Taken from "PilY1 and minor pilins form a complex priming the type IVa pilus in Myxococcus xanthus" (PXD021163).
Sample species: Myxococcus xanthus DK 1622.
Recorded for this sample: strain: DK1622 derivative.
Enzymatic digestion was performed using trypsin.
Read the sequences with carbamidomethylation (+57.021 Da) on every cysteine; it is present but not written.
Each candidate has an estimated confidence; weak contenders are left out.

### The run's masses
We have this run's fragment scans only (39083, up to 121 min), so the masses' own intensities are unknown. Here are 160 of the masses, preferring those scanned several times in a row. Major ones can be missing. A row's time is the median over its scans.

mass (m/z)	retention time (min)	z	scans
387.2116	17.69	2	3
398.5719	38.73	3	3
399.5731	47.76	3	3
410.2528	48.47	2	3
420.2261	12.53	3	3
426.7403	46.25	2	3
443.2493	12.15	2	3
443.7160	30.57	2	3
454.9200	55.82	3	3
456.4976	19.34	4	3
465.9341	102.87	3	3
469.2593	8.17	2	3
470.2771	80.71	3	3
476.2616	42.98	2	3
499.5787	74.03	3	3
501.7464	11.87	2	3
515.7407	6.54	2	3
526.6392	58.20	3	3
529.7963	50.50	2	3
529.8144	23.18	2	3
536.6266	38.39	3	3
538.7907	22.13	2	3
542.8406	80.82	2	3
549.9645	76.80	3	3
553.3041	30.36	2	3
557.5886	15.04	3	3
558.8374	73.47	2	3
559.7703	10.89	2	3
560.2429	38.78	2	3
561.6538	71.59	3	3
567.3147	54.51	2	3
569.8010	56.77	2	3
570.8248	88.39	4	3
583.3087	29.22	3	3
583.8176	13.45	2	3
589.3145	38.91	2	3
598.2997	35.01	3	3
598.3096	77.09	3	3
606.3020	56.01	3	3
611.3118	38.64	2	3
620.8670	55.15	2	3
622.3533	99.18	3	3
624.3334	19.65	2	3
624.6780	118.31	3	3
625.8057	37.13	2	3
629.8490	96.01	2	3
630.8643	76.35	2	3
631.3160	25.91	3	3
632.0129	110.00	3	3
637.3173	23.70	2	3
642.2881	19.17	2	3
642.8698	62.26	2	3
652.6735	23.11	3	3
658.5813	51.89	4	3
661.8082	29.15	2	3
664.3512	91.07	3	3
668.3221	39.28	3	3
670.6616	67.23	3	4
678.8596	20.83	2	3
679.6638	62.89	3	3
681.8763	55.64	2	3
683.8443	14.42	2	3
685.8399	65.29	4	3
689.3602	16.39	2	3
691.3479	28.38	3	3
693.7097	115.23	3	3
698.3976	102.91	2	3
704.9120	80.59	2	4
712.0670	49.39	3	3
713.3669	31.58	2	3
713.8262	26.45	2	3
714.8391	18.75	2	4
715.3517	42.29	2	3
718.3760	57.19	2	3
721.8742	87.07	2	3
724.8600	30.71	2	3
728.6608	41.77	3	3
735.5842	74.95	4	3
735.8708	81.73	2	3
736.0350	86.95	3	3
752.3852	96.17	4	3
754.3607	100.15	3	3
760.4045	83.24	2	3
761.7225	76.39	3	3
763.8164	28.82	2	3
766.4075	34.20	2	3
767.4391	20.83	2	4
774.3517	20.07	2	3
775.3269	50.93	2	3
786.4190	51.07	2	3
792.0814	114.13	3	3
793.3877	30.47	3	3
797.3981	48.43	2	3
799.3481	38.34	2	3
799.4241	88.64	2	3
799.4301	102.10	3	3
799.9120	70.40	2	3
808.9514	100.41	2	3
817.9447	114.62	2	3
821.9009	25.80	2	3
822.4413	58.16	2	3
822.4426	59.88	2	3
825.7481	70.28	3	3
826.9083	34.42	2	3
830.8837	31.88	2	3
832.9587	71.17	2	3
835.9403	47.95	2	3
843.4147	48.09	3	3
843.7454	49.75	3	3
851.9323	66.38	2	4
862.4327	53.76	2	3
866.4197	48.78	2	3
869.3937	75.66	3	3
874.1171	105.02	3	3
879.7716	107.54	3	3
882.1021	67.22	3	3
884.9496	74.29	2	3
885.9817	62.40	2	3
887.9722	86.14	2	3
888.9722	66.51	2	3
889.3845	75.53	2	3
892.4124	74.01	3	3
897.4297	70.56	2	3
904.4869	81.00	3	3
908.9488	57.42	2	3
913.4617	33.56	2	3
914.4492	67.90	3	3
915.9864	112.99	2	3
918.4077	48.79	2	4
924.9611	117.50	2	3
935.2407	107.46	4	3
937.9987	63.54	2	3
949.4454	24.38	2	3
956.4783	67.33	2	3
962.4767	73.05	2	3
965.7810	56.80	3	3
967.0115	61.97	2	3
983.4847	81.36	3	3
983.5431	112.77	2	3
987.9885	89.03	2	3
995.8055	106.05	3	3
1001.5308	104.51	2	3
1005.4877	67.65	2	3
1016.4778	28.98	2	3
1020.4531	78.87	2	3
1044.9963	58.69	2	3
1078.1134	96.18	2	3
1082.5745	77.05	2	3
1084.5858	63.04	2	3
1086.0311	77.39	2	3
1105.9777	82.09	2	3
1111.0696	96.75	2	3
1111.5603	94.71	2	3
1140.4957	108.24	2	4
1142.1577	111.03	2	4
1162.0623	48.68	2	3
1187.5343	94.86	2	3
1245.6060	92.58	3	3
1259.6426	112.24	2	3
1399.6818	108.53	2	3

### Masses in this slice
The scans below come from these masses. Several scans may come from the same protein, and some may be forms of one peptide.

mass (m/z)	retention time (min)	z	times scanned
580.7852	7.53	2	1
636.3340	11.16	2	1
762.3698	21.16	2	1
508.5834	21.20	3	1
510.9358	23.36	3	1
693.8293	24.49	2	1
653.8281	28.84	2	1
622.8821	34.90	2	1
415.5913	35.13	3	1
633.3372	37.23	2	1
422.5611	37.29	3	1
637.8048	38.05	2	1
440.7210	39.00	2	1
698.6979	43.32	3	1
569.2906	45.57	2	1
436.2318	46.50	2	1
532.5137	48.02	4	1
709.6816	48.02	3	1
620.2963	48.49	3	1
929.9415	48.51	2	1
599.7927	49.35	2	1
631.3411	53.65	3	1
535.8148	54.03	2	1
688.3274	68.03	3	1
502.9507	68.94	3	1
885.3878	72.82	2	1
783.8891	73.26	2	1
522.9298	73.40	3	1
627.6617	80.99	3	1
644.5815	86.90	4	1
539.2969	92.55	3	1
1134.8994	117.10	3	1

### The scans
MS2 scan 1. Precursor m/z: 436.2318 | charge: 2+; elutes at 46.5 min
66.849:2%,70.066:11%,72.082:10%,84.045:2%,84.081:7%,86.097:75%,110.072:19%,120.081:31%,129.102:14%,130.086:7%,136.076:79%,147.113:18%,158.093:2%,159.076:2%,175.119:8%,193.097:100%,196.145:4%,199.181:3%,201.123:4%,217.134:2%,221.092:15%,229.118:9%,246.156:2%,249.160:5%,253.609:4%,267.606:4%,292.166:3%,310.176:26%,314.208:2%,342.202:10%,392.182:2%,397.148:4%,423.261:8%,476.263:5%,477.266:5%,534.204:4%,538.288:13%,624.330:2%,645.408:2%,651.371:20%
First choice: GYLDIYK [99%]
Source protein: Fic family protein (MXAN_2985, Q1D829)
Explained peaks: [(193.097, "a2+"), (136.076, "imm(Y)"), (86.097, "imm(L/I)"), (310.176, "y2+"), (651.371, "y5+"), (147.113, "y1+"), (221.092, "b2+"), (129.102, "y1-H2O+"), (538.288, "y4+"), (342.202, "LDI internal"), (229.118, "LD internal"), (423.261, "y3+"), (84.081, "imm(K-NH3)"), (130.086, "y1-NH3+"), (201.123, "LD-CO internal"), (292.166, "y2-H2O+"), (392.182, "YLD internal")]

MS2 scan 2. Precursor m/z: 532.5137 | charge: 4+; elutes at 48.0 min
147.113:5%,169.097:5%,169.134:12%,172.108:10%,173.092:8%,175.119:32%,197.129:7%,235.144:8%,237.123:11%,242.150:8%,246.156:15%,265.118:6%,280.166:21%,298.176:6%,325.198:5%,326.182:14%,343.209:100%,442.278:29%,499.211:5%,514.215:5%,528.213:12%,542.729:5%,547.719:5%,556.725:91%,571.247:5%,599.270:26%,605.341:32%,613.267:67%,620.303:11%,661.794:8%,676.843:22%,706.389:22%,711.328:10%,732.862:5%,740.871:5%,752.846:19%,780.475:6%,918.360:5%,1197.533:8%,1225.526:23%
First choice: DRPSDEMSHGIPVTYVPAR [99%]
Source protein: 7-cyano-7-deazaguanine synthase (queC, Q1CYI2)
Explained peaks: [(343.209, "y3+"), (556.725, "b10++"), (613.267, "b11++"), (175.119, "y1+"), (605.341, "y5+"), (442.278, "y4+"), (1225.526, "b11+"), (706.389, "y6+"), (280.166, "PVT-H2O internal"), (752.846, "b14-H2O++"), (246.156, "y2+"), (326.182, "y3-NH3+"), (528.213, "b9++"), (169.134, "PV-CO internal"), (237.123, "TY-CO internal"), (172.108, "y3++"), (711.328, "b13++"), (661.794, "b12++"), (1197.533, "a11+"), (197.129, "PV internal"), (298.176, "PVT internal"), (265.118, "TY internal"), (918.360, "b8+"), (571.247, "b5+"), (169.097, "PA internal"), (547.719, "b10-H2O++"), (325.198, "y3-H2O+")]

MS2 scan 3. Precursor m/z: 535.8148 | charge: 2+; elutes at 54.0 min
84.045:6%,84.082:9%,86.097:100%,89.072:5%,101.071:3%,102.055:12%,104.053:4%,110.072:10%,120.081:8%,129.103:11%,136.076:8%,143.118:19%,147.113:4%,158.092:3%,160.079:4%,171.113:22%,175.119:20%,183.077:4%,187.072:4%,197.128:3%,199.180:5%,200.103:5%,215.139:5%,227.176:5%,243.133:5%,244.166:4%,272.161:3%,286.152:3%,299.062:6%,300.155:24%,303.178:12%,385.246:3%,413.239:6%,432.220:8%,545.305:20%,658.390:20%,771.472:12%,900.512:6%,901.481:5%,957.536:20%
First choice: IGELLLEQR [99%]
Source protein: General secretion protein E N-terminal domain protein (MXAN_6863, Q1CX93)
Explained peaks: [(86.097, "imm(L/I)"), (300.155, "b3+"), (171.113, "b2+"), (545.305, "y4+"), (957.536, "y8+"), (175.119, "y1+"), (658.390, "y5+"), (143.118, "a2+"), (102.055, "imm(E)"), (771.472, "y6+"), (303.178, "y2+"), (432.220, "y3+"), (84.045, "imm(E-H2O)"), (900.512, "y7+"), (413.239, "b4+"), (215.139, "EL-CO internal"), (227.176, "LL internal"), (243.133, "EL internal"), (199.180, "LL-CO internal"), (187.072, "GE internal"), (272.161, "a3+"), (101.071, "imm(Q)"), (158.092, "y1-NH3+"), (286.152, "y2-NH3+"), (385.246, "a4+")]

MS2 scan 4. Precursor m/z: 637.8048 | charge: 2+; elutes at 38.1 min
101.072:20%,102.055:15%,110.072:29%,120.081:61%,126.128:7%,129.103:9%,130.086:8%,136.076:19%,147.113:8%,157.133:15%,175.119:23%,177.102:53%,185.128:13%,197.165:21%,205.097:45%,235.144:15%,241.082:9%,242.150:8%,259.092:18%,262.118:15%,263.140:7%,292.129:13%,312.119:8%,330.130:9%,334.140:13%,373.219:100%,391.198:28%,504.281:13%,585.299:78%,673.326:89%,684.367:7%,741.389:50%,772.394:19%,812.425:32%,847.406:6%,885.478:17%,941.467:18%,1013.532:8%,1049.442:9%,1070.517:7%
First choice: GFEEAGVPDPTR [99%]
Source protein: 7-cyano-7-deazaguanine synthase (queC, Q1CYI2)
Explained peaks: [(373.219, "y3+"), (585.299, "y5+"), (120.081, "imm(F)"), (177.102, "a2+"), (741.389, "y7+"), (205.097, "b2+"), (812.425, "y8+"), (175.119, "y1+"), (941.467, "y9+"), (259.092, "EE internal"), (102.055, "imm(E)"), (334.140, "b3+"), (241.082, "EE-H2O internal"), (330.130, "EEA internal"), (312.119, "EEA-H2O internal"), (684.367, "y6+"), (1070.517, "y10+")]
Likely co-fragmented peptide: VYQLVPGESQR, 2+, precursor 638.34. Ions: b2+ 263.140, b3+ 391.198, b4+ 504.281, y6+ 673.326, y7+ 772.394, y8+ 885.478, y9+ 1013.532

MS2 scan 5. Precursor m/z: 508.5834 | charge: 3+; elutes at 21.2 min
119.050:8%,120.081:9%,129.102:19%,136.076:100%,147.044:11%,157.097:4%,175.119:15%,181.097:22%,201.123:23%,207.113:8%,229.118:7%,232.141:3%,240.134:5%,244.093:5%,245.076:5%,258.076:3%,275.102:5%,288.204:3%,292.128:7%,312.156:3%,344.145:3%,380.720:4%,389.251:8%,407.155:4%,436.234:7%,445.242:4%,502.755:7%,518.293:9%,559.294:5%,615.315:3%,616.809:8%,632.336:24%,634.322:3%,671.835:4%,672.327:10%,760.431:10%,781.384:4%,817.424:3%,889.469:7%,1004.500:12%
First choice: YQDIDEKNETLR [99%]
Source protein: Fic family protein (MXAN_2985, Q1D829)
Explained peaks: [(136.076, "imm(Y)"), (632.336, "y5+"), (201.123, "DI-CO internal"), (175.119, "y1+"), (1004.500, "y8+"), (672.327, "y11-NH3++"), (760.431, "y6+"), (518.293, "y4+"), (616.809, "y10++"), (389.251, "y3+"), (436.234, "y7-H2O++"), (889.469, "y7+"), (292.128, "b2+"), (229.118, "DI internal"), (502.755, "y8++"), (275.102, "b2-NH3+"), (244.093, "QD internal"), (559.294, "y9++"), (245.076, "DE internal"), (445.242, "y7++"), (407.155, "b3+"), (380.720, "y6++"), (671.835, "y11-H2O++"), (344.145, "DID internal"), (615.315, "y5-NH3+"), (288.204, "y2+")]

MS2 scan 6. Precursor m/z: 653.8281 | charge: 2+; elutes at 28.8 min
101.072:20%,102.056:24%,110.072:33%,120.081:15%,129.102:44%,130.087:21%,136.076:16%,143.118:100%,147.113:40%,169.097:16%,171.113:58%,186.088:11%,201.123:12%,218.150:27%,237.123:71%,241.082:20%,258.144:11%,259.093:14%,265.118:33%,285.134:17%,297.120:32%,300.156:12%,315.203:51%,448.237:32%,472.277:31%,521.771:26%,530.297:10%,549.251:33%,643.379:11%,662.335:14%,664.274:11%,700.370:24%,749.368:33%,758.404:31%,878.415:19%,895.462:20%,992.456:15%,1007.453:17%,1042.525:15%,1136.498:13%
First choice: TYFHDISQPAK [99%]
Source protein: Fic family protein (MXAN_2985, Q1D829)
Explained peaks: [(237.123, "a2+"), (315.203, "y3+"), (129.102, "y1-H2O+"), (147.113, "y1+"), (110.072, "imm(H)"), (549.251, "b4+"), (265.118, "b2+"), (448.237, "y8++"), (758.404, "y7+"), (218.150, "y2+"), (521.771, "y9++"), (130.087, "y1-NH3+"), (101.072, "imm(Q)"), (895.462, "y8+"), (285.134, "FH internal"), (136.076, "imm(Y)"), (169.097, "PA internal"), (120.081, "imm(F)"), (1042.525, "y9+"), (992.456, "b8+"), (201.123, "y2-NH3+"), (643.379, "y6+"), (664.274, "b5+"), (530.297, "y5+")]
Likely co-fragmented peptide: GLEEESLSDEAK, 2+, precursor 653.80. Ions: b2+ 171.113, b3+ 300.156, y6+ 662.335, y7+ 749.368, y8+ 878.415, y9+ 1007.453, y10+ 1136.498

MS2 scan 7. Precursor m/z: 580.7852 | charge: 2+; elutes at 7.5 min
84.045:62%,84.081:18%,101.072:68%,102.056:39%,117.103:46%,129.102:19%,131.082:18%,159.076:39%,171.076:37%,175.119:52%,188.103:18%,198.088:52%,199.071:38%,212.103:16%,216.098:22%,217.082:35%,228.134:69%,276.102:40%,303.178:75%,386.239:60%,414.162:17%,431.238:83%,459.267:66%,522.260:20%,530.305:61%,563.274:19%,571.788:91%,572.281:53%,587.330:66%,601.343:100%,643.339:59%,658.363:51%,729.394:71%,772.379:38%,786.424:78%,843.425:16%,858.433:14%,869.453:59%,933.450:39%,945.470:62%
First choice: QSSEQAVQGAR [99%]
Source protein: Methyl-accepting chemotaxis protein (MXAN_2735, Q1D8S1)
Explained peaks: [(601.343, "y6+"), (571.788, "parent-H2O++"), (431.238, "y4+"), (303.178, "y3+"), (729.394, "y7+"), (228.134, "VQ internal"), (101.072, "a1+"), (84.045, "imm(E-H2O)"), (945.470, "y9+"), (530.305, "y5+"), (572.281, "parent-NH3++"), (175.119, "y1+"), (198.088, "b2-H2O+"), (102.056, "imm(E)"), (199.071, "b2-NH3+"), (217.082, "SE internal"), (216.098, "b2+"), (188.103, "a2+"), (414.162, "b4-H2O+"), (858.433, "y8+")]

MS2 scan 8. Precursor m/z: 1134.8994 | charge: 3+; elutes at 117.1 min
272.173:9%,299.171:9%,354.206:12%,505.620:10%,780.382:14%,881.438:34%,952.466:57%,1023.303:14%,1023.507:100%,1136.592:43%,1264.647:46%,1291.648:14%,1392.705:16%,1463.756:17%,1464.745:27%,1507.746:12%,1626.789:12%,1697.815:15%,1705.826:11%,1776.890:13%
First choice: GLLGASADQEHVISQQAAYAQQIAATFEELSR [90%]
Source protein: Methyl-accepting chemotaxis protein (MXAN_2735, Q1D8S1)
Explained peaks: [(1023.507, "y9+"), (952.466, "y8+"), (1264.647, "y11+"), (1136.592, "y10+"), (881.438, "y7+"), (1463.756, "y13+"), (1392.705, "y12+"), (780.382, "y6+"), (1291.648, "b13+"), (1776.890, "b18+"), (1626.789, "y14+"), (1705.826, "b17+")]

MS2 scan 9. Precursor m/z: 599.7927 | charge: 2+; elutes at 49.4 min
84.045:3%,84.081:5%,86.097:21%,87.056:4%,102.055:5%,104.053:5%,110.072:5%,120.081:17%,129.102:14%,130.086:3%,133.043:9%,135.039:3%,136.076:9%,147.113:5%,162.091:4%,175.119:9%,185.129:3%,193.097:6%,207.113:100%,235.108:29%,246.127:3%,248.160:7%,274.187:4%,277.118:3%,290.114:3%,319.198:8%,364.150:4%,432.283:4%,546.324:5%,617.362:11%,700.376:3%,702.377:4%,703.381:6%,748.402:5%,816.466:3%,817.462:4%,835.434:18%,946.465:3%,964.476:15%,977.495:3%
First choice: SFESMANLATK [99%]
Source protein: 7-cyano-7-deazaguanine synthase (queC, Q1CYI2)
Explained peaks: [(207.113, "a2+"), (235.108, "b2+"), (86.097, "imm(L/I)"), (835.434, "y8+"), (120.081, "imm(F)"), (964.476, "y9+"), (129.102, "y1-H2O+"), (617.362, "y6+"), (319.198, "y3+"), (248.160, "y2+"), (748.402, "y7+"), (102.055, "imm(E)"), (84.081, "imm(K-NH3)"), (104.053, "imm(M)"), (546.324, "y5+"), (147.113, "y1+"), (364.150, "b3+"), (432.283, "y4+"), (87.056, "imm(N)"), (185.129, "LA internal"), (946.465, "y9-H2O+"), (277.118, "FE internal"), (130.086, "y1-NH3+"), (84.045, "imm(E-H2O)")]

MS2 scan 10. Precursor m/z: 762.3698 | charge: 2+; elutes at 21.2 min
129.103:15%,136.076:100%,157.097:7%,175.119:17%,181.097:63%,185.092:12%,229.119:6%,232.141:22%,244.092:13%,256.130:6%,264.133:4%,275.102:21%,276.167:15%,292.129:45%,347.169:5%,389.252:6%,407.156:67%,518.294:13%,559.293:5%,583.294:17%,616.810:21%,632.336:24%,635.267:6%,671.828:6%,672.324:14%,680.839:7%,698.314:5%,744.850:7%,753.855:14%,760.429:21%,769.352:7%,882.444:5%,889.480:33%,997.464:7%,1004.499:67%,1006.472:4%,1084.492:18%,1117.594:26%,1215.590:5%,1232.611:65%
The same neutral mass as scan 5, at another charge and at about the same time. The peaks in common include that scan's y3+, y4+, y5+, y6+, y7+, y8+, y9++ and y10++.
First choice: YQDIDEKNETLR [99%]
Source protein: Fic family protein (MXAN_2985, Q1D829)
Explained peaks: [(136.076, "imm(Y)"), (407.156, "b3+"), (1004.499, "y8+"), (1232.611, "y10+"), (292.129, "b2+"), (889.480, "y7+"), (1117.594, "y9+"), (632.336, "y5+"), (275.102, "b2-NH3+"), (760.429, "y6+"), (616.810, "y10++"), (175.119, "y1+"), (753.855, "parent-NH3++"), (672.324, "y11-NH3++"), (244.092, "QD internal"), (518.294, "y4+"), (680.839, "y11++"), (671.828, "y11-H2O++"), (229.119, "DI internal"), (389.252, "y3+"), (635.267, "b5+"), (1215.590, "y10-NH3+"), (559.293, "y9++"), (264.133, "a2+")]
Likely co-fragmented peptide: SPAGQSDIADHVDGR, 2+, precursor 762.86. Ions: b2+ 185.092, y2+ 232.141, b3+ 256.130, y3+ 347.169, y5+ 583.294, y8+ 882.444, y9+ 997.464

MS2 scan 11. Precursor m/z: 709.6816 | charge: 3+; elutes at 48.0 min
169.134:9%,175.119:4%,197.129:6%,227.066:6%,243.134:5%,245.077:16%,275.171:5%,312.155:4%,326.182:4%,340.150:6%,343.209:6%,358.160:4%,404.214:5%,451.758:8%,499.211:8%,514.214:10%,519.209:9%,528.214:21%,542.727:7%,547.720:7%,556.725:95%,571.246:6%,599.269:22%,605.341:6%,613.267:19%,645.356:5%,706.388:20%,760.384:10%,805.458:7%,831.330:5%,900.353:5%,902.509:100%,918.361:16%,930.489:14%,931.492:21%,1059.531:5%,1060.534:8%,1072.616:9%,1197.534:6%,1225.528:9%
The same neutral mass as scan 2, in a different charge state and at about the same time. Shared peaks include that scan's b9++, b10++, b11+, b11++, y1+, y3+, y5+ and y6+.
First choice: DRPSDEMSHGIPVTYVPAR [99%]
Source protein: 7-cyano-7-deazaguanine synthase (queC, Q1CYI2)
Explained peaks: [(902.509, "y8+"), (556.725, "b10++"), (528.214, "b9++"), (706.388, "y6+"), (613.267, "b11++"), (918.361, "b8+"), (1225.528, "b11+"), (169.134, "PV-CO internal"), (1072.616, "y10+"), (519.209, "b9-H2O++"), (451.758, "y8++"), (805.458, "y7+"), (547.720, "b10-H2O++"), (605.341, "y5+"), (1197.534, "a11+"), (343.209, "y3+"), (197.129, "PV internal"), (571.246, "b5+"), (900.353, "b8-H2O+"), (831.330, "b7+"), (326.182, "y3-NH3+"), (175.119, "y1+")]
Likely co-fragmented peptide: EDLEGLDIQEGAK, 2+, precursor 708.84. Ions: b2+ 245.077, y3+ 275.171, b3+ 358.160, y4+ 404.214, y6+ 645.356, y7+ 760.384, y9+ 930.489, y10+ 1059.531

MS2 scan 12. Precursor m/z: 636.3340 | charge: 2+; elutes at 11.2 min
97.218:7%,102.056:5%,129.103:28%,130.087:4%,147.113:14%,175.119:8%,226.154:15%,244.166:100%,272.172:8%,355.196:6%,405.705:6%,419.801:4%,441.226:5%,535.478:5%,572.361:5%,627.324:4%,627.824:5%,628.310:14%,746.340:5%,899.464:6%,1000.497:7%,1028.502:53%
First choice: RAPTSDVTAEPK [90%]
Source protein: DAGKc domain-containing protein (MXAN_3191, Q1D7I1)
Explained peaks: [(244.166, "y2+"), (1028.502, "b10+"), (129.103, "y1-H2O+"), (226.154, "y2-H2O+"), (628.310, "b6+"), (147.113, "y1+"), (405.705, "b8-H2O++"), (899.464, "b9+"), (355.196, "y3-H2O+"), (102.056, "imm(E)"), (441.226, "b9-H2O++"), (627.824, "parent-NH3++"), (627.324, "parent-H2O++"), (130.087, "y1-NH3+")]

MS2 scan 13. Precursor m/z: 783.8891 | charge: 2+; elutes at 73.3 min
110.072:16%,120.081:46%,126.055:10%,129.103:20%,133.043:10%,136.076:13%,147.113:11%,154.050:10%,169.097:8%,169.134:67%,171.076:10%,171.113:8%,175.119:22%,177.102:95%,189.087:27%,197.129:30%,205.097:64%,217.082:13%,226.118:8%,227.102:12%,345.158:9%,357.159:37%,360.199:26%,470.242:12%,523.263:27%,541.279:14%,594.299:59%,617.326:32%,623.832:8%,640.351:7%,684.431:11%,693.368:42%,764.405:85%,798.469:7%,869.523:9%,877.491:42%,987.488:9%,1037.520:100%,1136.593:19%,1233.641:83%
First choice: GFEPVCLAVAYGQR [99%]
Source protein: 7-cyano-7-deazaguanine synthase (queC, Q1CYI2)
Explained peaks: [(1037.520, "y9+"), (177.102, "a2+"), (764.405, "y7+"), (1233.641, "y11+"), (169.134, "PV-CO internal"), (205.097, "b2+"), (594.299, "y5+"), (120.081, "imm(F)"), (877.491, "y8+"), (693.368, "y6+"), (357.159, "PVC internal"), (617.326, "y11++"), (197.129, "PV internal"), (523.263, "y4+"), (360.199, "y3+"), (175.119, "y1+"), (1136.593, "y10+"), (541.279, "PVCLA internal"), (136.076, "imm(Y)"), (470.242, "PVCL internal"), (227.102, "EP internal"), (133.043, "imm(C(cam))"), (345.158, "CLA internal"), (171.113, "AV internal"), (640.351, "PVCLAV internal")]

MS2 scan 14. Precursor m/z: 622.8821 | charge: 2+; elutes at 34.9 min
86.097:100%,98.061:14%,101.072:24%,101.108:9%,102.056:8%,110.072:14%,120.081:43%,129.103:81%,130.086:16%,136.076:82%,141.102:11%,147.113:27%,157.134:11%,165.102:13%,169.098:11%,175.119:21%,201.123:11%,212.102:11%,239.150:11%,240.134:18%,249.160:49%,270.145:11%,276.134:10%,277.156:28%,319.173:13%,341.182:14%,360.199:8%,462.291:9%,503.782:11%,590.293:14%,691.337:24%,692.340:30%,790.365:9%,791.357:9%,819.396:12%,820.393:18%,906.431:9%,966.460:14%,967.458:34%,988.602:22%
First choice: KQAQITLTTIK [90%]
Source protein: Fic family protein (MXAN_2985, Q1D829)
Explained peaks: [(86.097, "imm(L/I)"), (129.103, "y1-H2O+"), (147.113, "y1+"), (101.072, "imm(Q)"), (988.602, "y9+"), (240.134, "b2-NH3+"), (130.086, "y1-NH3+"), (239.150, "b2-H2O+"), (101.108, "a1+"), (462.291, "y4+")]

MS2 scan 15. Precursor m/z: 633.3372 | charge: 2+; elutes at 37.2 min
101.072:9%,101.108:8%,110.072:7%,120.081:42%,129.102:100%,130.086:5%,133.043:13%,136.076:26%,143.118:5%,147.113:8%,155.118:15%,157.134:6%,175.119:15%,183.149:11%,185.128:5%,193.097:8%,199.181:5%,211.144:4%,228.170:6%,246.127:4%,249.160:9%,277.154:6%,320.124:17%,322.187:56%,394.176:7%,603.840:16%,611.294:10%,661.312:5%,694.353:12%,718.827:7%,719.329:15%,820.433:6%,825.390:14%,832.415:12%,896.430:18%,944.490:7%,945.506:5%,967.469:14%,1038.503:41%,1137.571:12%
First choice: KVAAAMGVTDFR [99%]
Source protein: 7-cyano-7-deazaguanine synthase (queC, Q1CYI2)
Explained peaks: [(322.187, "y2+"), (120.081, "imm(F)"), (1038.503, "y10+"), (896.430, "y8+"), (175.119, "y1+"), (967.469, "y9+"), (825.390, "y7+"), (1137.571, "y11+"), (694.353, "y6+"), (101.108, "a1+"), (944.490, "b10+"), (228.170, "b2+"), (211.144, "b2-NH3+")]

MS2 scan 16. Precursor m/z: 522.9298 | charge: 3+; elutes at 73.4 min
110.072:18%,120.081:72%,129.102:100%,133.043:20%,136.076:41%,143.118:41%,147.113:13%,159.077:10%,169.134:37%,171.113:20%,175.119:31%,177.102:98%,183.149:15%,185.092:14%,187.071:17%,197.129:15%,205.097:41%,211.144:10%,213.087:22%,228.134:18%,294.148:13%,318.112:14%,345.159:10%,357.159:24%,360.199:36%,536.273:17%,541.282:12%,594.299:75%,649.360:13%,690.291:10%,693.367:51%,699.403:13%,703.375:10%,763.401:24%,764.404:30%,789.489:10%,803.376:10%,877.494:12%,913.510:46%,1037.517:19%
The same neutral mass as scan 13, at another charge and at about the same time. Recurring here: scan 13's b2+, y1+, y3+, y5+, y6+, y7+, y8+ and y9+.
First choice: GFEPVCLAVAYGQR [99%]
Source protein: 7-cyano-7-deazaguanine synthase (queC, Q1CYI2)
Explained peaks: [(177.102, "a2+"), (594.299, "y5+"), (120.081, "imm(F)"), (693.367, "y6+"), (205.097, "b2+"), (136.076, "imm(Y)"), (143.118, "AV-CO internal"), (169.134, "PV-CO internal"), (360.199, "y3+"), (175.119, "y1+"), (764.404, "y7+"), (357.159, "PVC internal"), (171.113, "AV internal"), (133.043, "imm(C(cam))"), (1037.517, "y9+"), (197.129, "PV internal"), (877.494, "y8+"), (541.282, "PVCLA internal"), (345.159, "CLA internal"), (690.291, "b6+"), (803.376, "b7+")]

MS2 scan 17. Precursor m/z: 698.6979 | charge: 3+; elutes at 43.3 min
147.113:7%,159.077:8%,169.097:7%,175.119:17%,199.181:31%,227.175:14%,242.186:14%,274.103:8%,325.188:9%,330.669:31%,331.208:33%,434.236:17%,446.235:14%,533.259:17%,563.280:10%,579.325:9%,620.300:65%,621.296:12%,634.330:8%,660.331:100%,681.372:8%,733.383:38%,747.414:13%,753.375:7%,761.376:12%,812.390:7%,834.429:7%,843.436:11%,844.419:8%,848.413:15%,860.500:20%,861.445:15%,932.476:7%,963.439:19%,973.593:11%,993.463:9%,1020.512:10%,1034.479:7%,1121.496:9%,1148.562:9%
First choice: LISQHPALLSADSTPESTAR [99%]
Source protein: Methyl-accepting chemotaxis protein (MXAN_2735, Q1D8S1)
Explained peaks: [(660.331, "y6+"), (330.669, "y6++"), (199.181, "a2+"), (860.500, "b8+"), (963.439, "y9+"), (434.236, "y4+"), (175.119, "y1+"), (848.413, "y8+"), (227.175, "b2+"), (747.414, "b7+"), (761.376, "y7+"), (563.280, "y5+"), (579.325, "b5+"), (159.077, "SA internal"), (274.103, "SAD internal"), (1034.479, "y10+"), (169.097, "PA internal")]

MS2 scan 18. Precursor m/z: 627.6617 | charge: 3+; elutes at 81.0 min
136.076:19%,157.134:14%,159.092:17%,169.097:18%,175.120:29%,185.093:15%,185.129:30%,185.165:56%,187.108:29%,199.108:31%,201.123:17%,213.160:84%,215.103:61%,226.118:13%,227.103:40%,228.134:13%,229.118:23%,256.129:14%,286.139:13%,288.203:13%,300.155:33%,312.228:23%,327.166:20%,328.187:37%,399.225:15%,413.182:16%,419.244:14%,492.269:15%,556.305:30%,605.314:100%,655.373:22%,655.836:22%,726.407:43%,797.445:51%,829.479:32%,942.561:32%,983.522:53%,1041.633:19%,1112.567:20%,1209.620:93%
First choice: VDLAATTPEWAAVHMLR [99%]
Source protein: General secretion protein E N-terminal domain protein (MXAN_6863, Q1CX93)
Explained peaks: [(605.314, "y10++"), (1209.620, "y10+"), (215.103, "b2+"), (983.522, "y8+"), (797.445, "y7+"), (726.407, "y6+"), (227.103, "PE internal"), (328.187, "b3+"), (300.155, "DLA internal"), (199.108, "TP internal"), (185.129, "LA internal"), (556.305, "y4+"), (175.120, "y1+"), (187.108, "a2+"), (229.118, "DL internal"), (655.836, "y11++"), (655.373, "y5+"), (1112.567, "y9+"), (201.123, "DL-CO internal"), (159.092, "imm(W)"), (413.182, "PEW internal"), (399.225, "b4+"), (492.269, "y8++"), (157.134, "LA-CO internal"), (419.244, "y3+"), (288.203, "y2+")]

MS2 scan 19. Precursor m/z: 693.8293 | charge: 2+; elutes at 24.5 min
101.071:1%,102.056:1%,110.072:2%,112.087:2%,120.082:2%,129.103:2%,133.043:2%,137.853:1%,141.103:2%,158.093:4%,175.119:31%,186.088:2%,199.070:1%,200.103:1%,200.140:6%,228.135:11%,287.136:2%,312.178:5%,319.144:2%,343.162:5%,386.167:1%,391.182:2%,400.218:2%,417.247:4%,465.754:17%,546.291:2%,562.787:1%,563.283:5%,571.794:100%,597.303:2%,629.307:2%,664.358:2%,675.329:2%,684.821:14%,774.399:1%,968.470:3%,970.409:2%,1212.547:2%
First choice: EDPDRVEELER [99%]
Source protein: General secretion protein E N-terminal domain protein (MXAN_6863, Q1CX93)
Explained peaks: [(571.794, "y9++"), (175.119, "y1+"), (465.754, "y7++"), (684.821, "parent-H2O++"), (563.283, "y9-NH3++"), (158.093, "y1-NH3+"), (417.247, "y3+"), (629.307, "y10++"), (546.291, "y4+"), (112.087, "imm(R-NH3)"), (1212.547, "b10+"), (675.329, "y5+"), (970.409, "b8+"), (287.136, "y2-NH3+"), (597.303, "PDRVE internal"), (400.218, "y3-NH3+"), (774.399, "y6+"), (562.787, "y9-H2O++"), (102.056, "a1+")]

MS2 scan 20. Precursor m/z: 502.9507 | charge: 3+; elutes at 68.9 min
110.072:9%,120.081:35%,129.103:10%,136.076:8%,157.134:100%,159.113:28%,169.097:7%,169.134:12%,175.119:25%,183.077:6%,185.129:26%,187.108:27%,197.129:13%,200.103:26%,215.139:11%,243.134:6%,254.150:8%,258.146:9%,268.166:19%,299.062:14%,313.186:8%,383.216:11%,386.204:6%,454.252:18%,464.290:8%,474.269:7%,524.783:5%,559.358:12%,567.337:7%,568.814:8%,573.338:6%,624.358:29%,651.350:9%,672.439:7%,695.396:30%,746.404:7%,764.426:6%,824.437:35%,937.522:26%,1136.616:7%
First choice: AISVAQLEAGLAAHR [99%]
Source protein: General secretion protein E N-terminal domain protein (MXAN_6863, Q1CX93)
Explained peaks: [(157.134, "a2+"), (824.437, "y8+"), (695.396, "y7+"), (624.358, "y6+"), (159.113, "SV-CO internal"), (187.108, "SV internal"), (200.103, "AQ internal"), (937.522, "y9+"), (185.129, "b2+"), (175.119, "y1+"), (454.252, "y4+"), (215.139, "LE-CO internal"), (383.216, "y3+"), (258.146, "SVA internal"), (110.072, "imm(H)"), (254.150, "b3-H2O+"), (313.186, "AQL internal"), (568.814, "y11++"), (169.097, "SV-H2O internal"), (1136.616, "y11+"), (567.337, "y5+"), (386.204, "SVAQ internal"), (243.134, "LE internal"), (524.783, "y10-NH3++")]

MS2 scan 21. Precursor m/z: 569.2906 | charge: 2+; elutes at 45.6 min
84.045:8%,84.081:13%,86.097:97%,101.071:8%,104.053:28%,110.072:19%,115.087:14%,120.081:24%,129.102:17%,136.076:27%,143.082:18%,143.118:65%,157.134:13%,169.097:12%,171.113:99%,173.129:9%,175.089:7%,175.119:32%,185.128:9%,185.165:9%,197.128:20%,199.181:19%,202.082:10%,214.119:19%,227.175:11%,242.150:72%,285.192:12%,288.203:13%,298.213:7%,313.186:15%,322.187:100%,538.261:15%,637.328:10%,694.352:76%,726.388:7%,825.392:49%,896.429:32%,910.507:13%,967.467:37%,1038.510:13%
Compared with scan 15, this peptide measures about 128.09 Da lighter. The peaks in common include that scan's y1+, y2+, y6+, y7+, y8+, y9+ and y10+.
First choice: VAAAMGVTDFR [99%]
Source protein: 7-cyano-7-deazaguanine synthase (queC, Q1CYI2)
Explained peaks: [(322.187, "y2+"), (171.113, "b2+"), (694.352, "y6+"), (242.150, "b3+"), (143.118, "a2+"), (825.392, "y7+"), (967.467, "y9+"), (175.119, "y1+"), (896.429, "y8+"), (104.053, "imm(M)"), (120.081, "imm(F)"), (214.119, "AAA internal"), (143.082, "AA internal"), (313.186, "b4+"), (538.261, "y4+"), (115.087, "AA-CO internal"), (1038.510, "y10+"), (285.192, "a4+"), (637.328, "y5+")]

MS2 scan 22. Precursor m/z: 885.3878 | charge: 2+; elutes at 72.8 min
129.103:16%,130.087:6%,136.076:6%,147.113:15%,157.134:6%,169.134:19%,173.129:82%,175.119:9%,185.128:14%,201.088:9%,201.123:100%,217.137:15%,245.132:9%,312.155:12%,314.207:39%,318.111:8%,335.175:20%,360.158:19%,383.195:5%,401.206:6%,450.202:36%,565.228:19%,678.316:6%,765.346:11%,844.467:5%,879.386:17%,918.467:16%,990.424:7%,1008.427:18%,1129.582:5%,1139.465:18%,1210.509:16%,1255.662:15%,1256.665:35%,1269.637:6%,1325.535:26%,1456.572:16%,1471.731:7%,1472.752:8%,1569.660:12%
First choice: TVLMDAMENSLDN[Deamidated]GMK [99%]
Source protein: Fic family protein (MXAN_2985, Q1D829)
Explained peaks: [(201.123, "b2+"), (173.129, "a2+"), (314.207, "b3+"), (450.202, "y4+"), (1325.535, "y12+"), (335.175, "y3+"), (565.228, "y5+"), (360.158, "LMD internal"), (1139.465, "y10+"), (1008.427, "y9+"), (879.386, "y8+"), (1456.572, "y13+"), (1210.509, "y11+"), (129.103, "y1-H2O+"), (217.137, "LM-CO internal"), (147.113, "y1+"), (1569.660, "y14+"), (765.346, "y7+"), (245.132, "LM internal"), (318.111, "MDA internal"), (990.424, "y9-H2O+"), (678.316, "y6+"), (130.087, "y1-NH3+")]

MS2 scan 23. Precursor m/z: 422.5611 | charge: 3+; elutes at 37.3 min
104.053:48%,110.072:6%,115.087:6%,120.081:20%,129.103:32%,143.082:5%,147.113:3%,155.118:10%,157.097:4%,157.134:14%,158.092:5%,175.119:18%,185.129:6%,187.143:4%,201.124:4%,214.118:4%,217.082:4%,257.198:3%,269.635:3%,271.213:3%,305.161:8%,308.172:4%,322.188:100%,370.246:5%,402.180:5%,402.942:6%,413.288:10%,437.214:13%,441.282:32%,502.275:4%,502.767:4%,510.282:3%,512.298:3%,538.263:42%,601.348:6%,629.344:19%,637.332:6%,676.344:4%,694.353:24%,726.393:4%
The same neutral mass as scan 15, in a different charge state and at about the same time. Recurring here: scan 15's y1+, y2+ and y6+.
First choice: KVAAAMGVTDFR [99%]
Source protein: 7-cyano-7-deazaguanine synthase (queC, Q1CYI2)
Explained peaks: [(322.188, "y2+"), (104.053, "imm(M)"), (538.263, "y4+"), (441.282, "b5+"), (129.103, "GV-CO internal"), (694.353, "y6+"), (120.081, "imm(F)"), (629.344, "b7+"), (175.119, "y1+"), (437.214, "y3+"), (413.288, "a5+"), (305.161, "y2-NH3+"), (115.087, "AA-CO internal"), (601.348, "a7+"), (637.332, "y5+"), (370.246, "b4+"), (158.092, "y1-NH3+"), (143.082, "AA internal"), (214.118, "AAA internal"), (217.082, "TD internal"), (157.097, "GV internal"), (676.344, "y6-H2O+"), (201.124, "VT internal"), (269.635, "y4++"), (271.213, "a3+")]

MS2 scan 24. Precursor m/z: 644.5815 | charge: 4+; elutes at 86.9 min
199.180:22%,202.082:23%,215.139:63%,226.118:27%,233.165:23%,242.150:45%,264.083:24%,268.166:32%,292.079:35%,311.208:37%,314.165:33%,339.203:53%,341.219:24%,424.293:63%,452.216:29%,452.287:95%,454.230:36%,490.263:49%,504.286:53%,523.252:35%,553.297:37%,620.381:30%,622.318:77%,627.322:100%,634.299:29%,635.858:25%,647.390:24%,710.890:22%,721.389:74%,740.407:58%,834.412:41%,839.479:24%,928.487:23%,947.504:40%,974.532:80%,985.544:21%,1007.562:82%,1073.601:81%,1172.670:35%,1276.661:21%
First choice: MCSNLILLRN[Deamidated]GYMPAVIHSIDR with an M+1 precursor [85%]; or MCSN[Deamidated]LILLRNGYMPAVIHSIDR with an M+1 precursor [5%]
Source protein: Fic family protein (MXAN_2985, Q1D829)
Explained peaks, assuming the first: [(627.322, "y5+"), (1007.562, "y9+"), (740.407, "y6+"), (504.286, "y9++"), (490.263, "y4+"), (292.079, "b2+"), (314.165, "y5++"), (268.166, "PAV internal"), (264.083, "a2+"), (839.479, "y7+"), (341.219, "NLI internal")]

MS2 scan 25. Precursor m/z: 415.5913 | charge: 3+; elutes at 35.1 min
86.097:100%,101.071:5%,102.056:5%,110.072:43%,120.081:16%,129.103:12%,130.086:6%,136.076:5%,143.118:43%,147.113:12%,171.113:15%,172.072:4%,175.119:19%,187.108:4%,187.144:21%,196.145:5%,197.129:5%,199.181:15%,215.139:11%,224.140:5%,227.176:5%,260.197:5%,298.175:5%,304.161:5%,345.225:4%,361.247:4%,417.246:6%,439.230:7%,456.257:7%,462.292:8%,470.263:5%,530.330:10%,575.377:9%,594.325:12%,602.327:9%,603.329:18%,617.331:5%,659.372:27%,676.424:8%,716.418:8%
First choice: KQAQITLTTIK [99%]
Source protein: Fic family protein (MXAN_2985, Q1D829)
Explained peaks: [(86.097, "imm(L/I)"), (147.113, "y1+"), (129.103, "y1-H2O+"), (575.377, "y5+"), (676.424, "y6+"), (462.292, "y4+"), (456.257, "b4+"), (439.230, "b4-NH3+"), (130.086, "y1-NH3+"), (260.197, "y2+"), (101.071, "imm(Q)"), (361.247, "y3+")]

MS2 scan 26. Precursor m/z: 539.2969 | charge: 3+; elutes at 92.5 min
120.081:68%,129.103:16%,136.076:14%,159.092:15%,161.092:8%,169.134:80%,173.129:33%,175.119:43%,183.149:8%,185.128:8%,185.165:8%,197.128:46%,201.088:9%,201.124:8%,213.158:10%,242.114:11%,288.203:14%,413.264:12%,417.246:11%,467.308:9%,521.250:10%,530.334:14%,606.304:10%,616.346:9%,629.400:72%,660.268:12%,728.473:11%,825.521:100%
First choice: TSAEASMIPVVLEIR [99%]
Source protein: Fic family protein (MXAN_2985, Q1D829)
Explained peaks: [(825.521, "y7+"), (169.134, "PV-CO internal"), (629.400, "y5+"), (197.128, "PV internal"), (175.119, "y1+"), (530.334, "y4+"), (288.203, "y2+"), (413.264, "y7++"), (660.268, "b7-H2O+"), (242.114, "b3-H2O+"), (417.246, "y3+"), (728.473, "y6+"), (213.158, "VL internal"), (201.088, "AE internal"), (185.165, "VL-CO internal"), (161.092, "a2+")]

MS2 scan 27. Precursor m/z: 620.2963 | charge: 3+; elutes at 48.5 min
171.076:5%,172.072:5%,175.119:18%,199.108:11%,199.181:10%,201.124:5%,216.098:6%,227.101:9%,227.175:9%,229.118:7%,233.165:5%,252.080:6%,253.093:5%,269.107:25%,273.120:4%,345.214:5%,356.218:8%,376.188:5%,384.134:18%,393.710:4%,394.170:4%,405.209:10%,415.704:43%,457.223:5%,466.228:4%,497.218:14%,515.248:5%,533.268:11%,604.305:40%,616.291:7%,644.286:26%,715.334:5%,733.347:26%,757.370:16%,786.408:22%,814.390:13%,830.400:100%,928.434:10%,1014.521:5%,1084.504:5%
First choice: MHDLFLGNTPEAQTER [99%]
Source protein: Fic family protein (MXAN_2985, Q1D829)
Explained peaks: [(830.400, "y7+"), (415.704, "y7++"), (604.305, "y5+"), (644.286, "b5+"), (733.347, "y6+"), (269.107, "b2+"), (384.134, "b3+"), (175.119, "y1+"), (757.370, "b6+"), (497.218, "b4+"), (814.390, "b7+"), (533.268, "y4+"), (199.108, "TP internal"), (405.209, "y3+"), (928.434, "b8+"), (227.101, "PE internal"), (616.291, "a5+"), (229.118, "DL internal"), (216.098, "NT internal"), (515.248, "b9++"), (1084.504, "y10-H2O+"), (201.124, "DL-CO internal"), (172.072, "GN internal"), (457.223, "y8-H2O++"), (376.188, "DLF internal"), (715.334, "y6-H2O+"), (253.093, "HD internal"), (273.120, "GNT internal"), (466.228, "y8++")]

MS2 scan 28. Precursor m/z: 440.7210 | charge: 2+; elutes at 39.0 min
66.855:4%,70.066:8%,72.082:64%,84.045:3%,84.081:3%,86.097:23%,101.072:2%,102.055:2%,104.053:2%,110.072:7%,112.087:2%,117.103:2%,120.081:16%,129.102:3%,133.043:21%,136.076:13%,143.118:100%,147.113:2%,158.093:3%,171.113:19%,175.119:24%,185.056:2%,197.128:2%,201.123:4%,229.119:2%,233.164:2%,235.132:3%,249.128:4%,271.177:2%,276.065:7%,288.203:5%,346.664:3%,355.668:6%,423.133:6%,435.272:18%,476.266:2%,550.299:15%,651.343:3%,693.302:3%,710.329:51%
First choice: AVCDFIR [99%]
Source protein: Fic family protein (MXAN_2985, Q1D829)
Explained peaks: [(143.118, "a2+"), (72.082, "imm(V)"), (710.329, "y5+"), (175.119, "y1+"), (86.097, "imm(L/I)"), (133.043, "imm(C(cam))"), (171.113, "b2+"), (435.272, "y3+"), (120.081, "imm(F)"), (550.299, "y4+"), (276.065, "CD internal"), (423.133, "CDF internal"), (355.668, "y5++"), (288.203, "y2+"), (693.302, "y5-NH3+"), (158.093, "y1-NH3+"), (346.664, "y5-H2O++"), (271.177, "y2-NH3+"), (112.087, "imm(R-NH3)")]

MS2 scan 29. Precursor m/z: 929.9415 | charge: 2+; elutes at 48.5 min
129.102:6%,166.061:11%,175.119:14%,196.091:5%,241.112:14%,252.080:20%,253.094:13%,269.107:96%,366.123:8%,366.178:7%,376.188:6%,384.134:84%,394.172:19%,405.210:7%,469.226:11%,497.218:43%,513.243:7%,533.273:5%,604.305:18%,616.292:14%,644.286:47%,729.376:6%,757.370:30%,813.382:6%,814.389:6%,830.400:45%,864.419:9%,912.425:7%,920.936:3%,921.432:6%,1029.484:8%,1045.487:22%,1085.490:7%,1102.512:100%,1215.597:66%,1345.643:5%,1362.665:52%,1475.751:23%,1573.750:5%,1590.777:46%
Same neutral mass as scan 27, at another charge and at about the same time. Recurring here: scan 27's b5+, b6+, b7+, y1+, y3+, y4+, y5+ and y7+.
First choice: MHDLFLGNTPEAQTER [99%]
Source protein: Fic family protein (MXAN_2985, Q1D829)
Explained peaks: [(1102.512, "y10+"), (269.107, "b2+"), (384.134, "b3+"), (1215.597, "y11+"), (1362.665, "y12+"), (644.286, "b5+"), (1590.777, "y14+"), (830.400, "y7+"), (497.218, "b4+"), (757.370, "b6+"), (1475.751, "y13+"), (1045.487, "y9+"), (604.305, "y5+"), (175.119, "y1+"), (616.292, "a5+"), (241.112, "a2+"), (253.094, "HD internal"), (469.226, "a4+"), (864.419, "y15++"), (366.123, "b3-H2O+"), (1029.484, "b9+"), (1085.490, "y10-NH3+"), (513.243, "HDLF internal"), (366.178, "HDL internal"), (405.210, "y3+"), (376.188, "DLF internal"), (814.389, "b7+"), (729.376, "y13-H2O++"), (813.382, "y7-NH3+"), (921.432, "parent-NH3++"), (1573.750, "y14-NH3+"), (1345.643, "y12-NH3+"), (533.273, "y4+"), (920.936, "parent-H2O++")]

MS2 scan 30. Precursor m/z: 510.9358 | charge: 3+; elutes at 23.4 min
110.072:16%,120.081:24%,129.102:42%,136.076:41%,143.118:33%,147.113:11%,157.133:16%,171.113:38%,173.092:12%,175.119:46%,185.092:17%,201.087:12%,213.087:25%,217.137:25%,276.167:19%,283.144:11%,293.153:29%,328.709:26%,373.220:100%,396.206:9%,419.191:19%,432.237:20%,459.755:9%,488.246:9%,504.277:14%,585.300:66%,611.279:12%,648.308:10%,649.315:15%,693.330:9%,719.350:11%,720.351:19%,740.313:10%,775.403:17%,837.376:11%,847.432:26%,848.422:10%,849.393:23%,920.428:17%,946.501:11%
Relative to scan 4, the neutral mass is about 256.19 Da heavier. The peaks in common include scan 4's y1+, y3+ and y5+.
First choice: KKGFEEAGVPDPTR [99%]
Source protein: 7-cyano-7-deazaguanine synthase (queC, Q1CYI2)
Explained peaks: [(373.220, "y3+"), (585.300, "y5+"), (175.119, "y1+"), (129.102, "b2++"), (293.153, "y5++"), (847.432, "b8+"), (213.087, "PD internal"), (120.081, "imm(F)"), (276.167, "y2+"), (185.092, "PD-CO internal"), (173.092, "EA-CO internal"), (201.087, "EA internal"), (946.501, "b9+"), (488.246, "y4+")]

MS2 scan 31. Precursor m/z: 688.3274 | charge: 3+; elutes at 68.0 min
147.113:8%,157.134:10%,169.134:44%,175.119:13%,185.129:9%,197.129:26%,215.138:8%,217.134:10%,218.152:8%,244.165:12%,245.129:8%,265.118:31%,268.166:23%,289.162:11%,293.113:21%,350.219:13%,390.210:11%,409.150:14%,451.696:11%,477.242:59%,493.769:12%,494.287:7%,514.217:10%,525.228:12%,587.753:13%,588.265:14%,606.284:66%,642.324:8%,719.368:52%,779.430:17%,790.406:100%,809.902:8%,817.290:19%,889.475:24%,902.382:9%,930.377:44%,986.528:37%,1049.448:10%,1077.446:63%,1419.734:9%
First choice: FCEQHDLFPVALESTGGR [99%]
Source protein: General secretion protein E N-terminal domain protein (MXAN_6863, Q1CX93)
Explained peaks: [(790.406, "y8+"), (606.284, "y6+"), (1077.446, "b8+"), (477.242, "y5+"), (719.368, "y7+"), (169.134, "PV-CO internal"), (930.377, "b7+"), (986.528, "y10+"), (197.129, "PV internal"), (889.475, "y9+"), (268.166, "PVA internal"), (817.290, "b6+"), (409.150, "b6++"), (587.753, "b9++"), (175.119, "y1+"), (493.769, "y10++"), (390.210, "y4+"), (289.162, "y3+"), (157.134, "AL-CO internal"), (217.134, "FP-CO internal"), (1049.448, "a8+"), (902.382, "a7+"), (185.129, "AL internal"), (245.129, "FP internal")]

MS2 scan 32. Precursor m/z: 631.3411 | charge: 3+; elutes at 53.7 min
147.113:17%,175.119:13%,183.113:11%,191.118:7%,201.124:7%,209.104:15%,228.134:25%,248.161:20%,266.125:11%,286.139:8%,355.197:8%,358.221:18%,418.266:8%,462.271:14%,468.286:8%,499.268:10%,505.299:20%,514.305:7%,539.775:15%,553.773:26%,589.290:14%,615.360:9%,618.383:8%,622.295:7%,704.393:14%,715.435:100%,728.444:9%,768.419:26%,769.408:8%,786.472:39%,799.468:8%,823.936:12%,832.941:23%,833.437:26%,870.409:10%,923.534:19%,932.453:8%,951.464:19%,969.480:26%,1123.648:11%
First choice: AGVEGAHFTVHAPLSGLTK [99%]
Source protein: 7-cyano-7-deazaguanine synthase (queC, Q1CYI2)
Explained peaks: [(715.435, "y7+"), (786.472, "y8+"), (553.773, "b11++"), (969.480, "b10+"), (833.437, "y16++ isotope"), (768.419, "y15++"), (228.134, "b3+"), (832.941, "y16++"), (248.161, "y2+"), (505.299, "y5+"), (951.464, "b10-H2O+"), (923.534, "y9+"), (358.221, "y7++"), (147.113, "y1+"), (209.104, "AH internal"), (704.393, "y13++"), (589.290, "b12++"), (462.271, "y9++"), (823.936, "y16-H2O++"), (266.125, "GAH internal"), (1123.648, "y11+"), (870.409, "b9+"), (468.286, "PLSGL internal"), (618.383, "y6+"), (355.197, "PLSG internal"), (286.139, "GVE internal"), (418.266, "y4+"), (622.295, "b7+"), (201.124, "y4-NH3++")]

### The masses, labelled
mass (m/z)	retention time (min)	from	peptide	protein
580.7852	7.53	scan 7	QSSEQAVQGAR	Methyl-accepting chemotaxis protein (Q1D8S1)
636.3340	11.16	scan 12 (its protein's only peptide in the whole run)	RAPTSDVTAEPK	DAGKc domain-containing protein (Q1D7I1) (rests on one peptide)
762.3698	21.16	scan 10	YQDIDEKNETLR	Fic family protein (Q1D829)
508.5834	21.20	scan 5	YQDIDEKNETLR	Fic family protein (Q1D829)
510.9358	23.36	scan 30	KKGFEEAGVPDPTR	queC
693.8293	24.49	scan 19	EDPDRVEELER	General secretion protein E N-terminal domain protein (Q1CX93)
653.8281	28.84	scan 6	TYFHDISQPAK	Fic family protein (Q1D829)
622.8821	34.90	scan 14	KQAQITLTTIK	Fic family protein (Q1D829)
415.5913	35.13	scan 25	KQAQITLTTIK	Fic family protein (Q1D829)
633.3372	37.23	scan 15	KVAAAMGVTDFR	queC
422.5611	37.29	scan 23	KVAAAMGVTDFR	queC
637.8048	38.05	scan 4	GFEEAGVPDPTR	queC
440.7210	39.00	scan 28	AVCDFIR	Fic family protein (Q1D829)
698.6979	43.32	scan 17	LISQHPALLSADSTPESTAR	Methyl-accepting chemotaxis protein (Q1D8S1)
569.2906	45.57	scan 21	VAAAMGVTDFR	queC
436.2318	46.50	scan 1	GYLDIYK	Fic family protein (Q1D829)
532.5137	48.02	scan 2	DRPSDEMSHGIPVTYVPAR	queC
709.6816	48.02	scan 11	DRPSDEMSHGIPVTYVPAR	queC
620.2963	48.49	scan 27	MHDLFLGNTPEAQTER	Fic family protein (Q1D829)
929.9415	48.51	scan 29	MHDLFLGNTPEAQTER	Fic family protein (Q1D829)
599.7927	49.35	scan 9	SFESMANLATK	queC
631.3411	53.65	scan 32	AGVEGAHFTVHAPLSGLTK	queC
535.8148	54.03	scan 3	IGELLLEQR	General secretion protein E N-terminal domain protein (Q1CX93)
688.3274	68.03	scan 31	FCEQHDLFPVALESTGGR	General secretion protein E N-terminal domain protein (Q1CX93)
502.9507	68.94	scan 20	AISVAQLEAGLAAHR	General secretion protein E N-terminal domain protein (Q1CX93)
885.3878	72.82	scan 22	TVLMDAMENSLDN[Deamidated]GMK	Fic family protein (Q1D829)
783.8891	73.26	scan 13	GFEPVCLAVAYGQR	queC
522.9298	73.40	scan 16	GFEPVCLAVAYGQR	queC
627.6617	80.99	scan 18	VDLAATTPEWAAVHMLR	General secretion protein E N-terminal domain protein (Q1CX93)
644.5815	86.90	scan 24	MCSNLILLRN[Deamidated]GYMPAVIHSIDR with an M+1 precursor	Fic family protein (Q1D829)
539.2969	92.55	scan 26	TSAEASMIPVVLEIR	Fic family protein (Q1D829)
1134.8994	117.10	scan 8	GLLGASADQEHVISQQAAYAQQIAATFEELSR	Methyl-accepting chemotaxis protein (Q1D8S1)

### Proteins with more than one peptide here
- Scans 1, 5, 6, 10, 14, 22, 24, 25, 26, 27, 28 and 29: 9 peptides of Fic family protein (MXAN_2985, Q1D829). These scans cover residues 44-62, 104-118, 122-128, 136-146, 148-163, 194-204, 253-274 and 290-305 of its 319 residues.
- Scans 2, 4, 9, 11, 13, 15, 16, 21, 23, 30 and 32: 8 peptides of 7-cyano-7-deazaguanine synthase (queC, Q1CYI2). These scans cover residues 26-39, 49-60, 83-101, 143-172 and 212-225 of its 230 residues.
- Scans 3, 18, 19, 20 and 31: 5 peptides of General secretion protein E N-terminal domain protein (MXAN_6863, Q1CX93). These scans cover residues 6-29, 63-79, 82-99 and 252-262 of its 296 residues.
- Scans 7, 8 and 17: 3 peptides of Methyl-accepting chemotaxis protein (MXAN_2735, Q1D8S1). These scans cover residues 55-74, 258-289 and 471-481 of its 523 residues.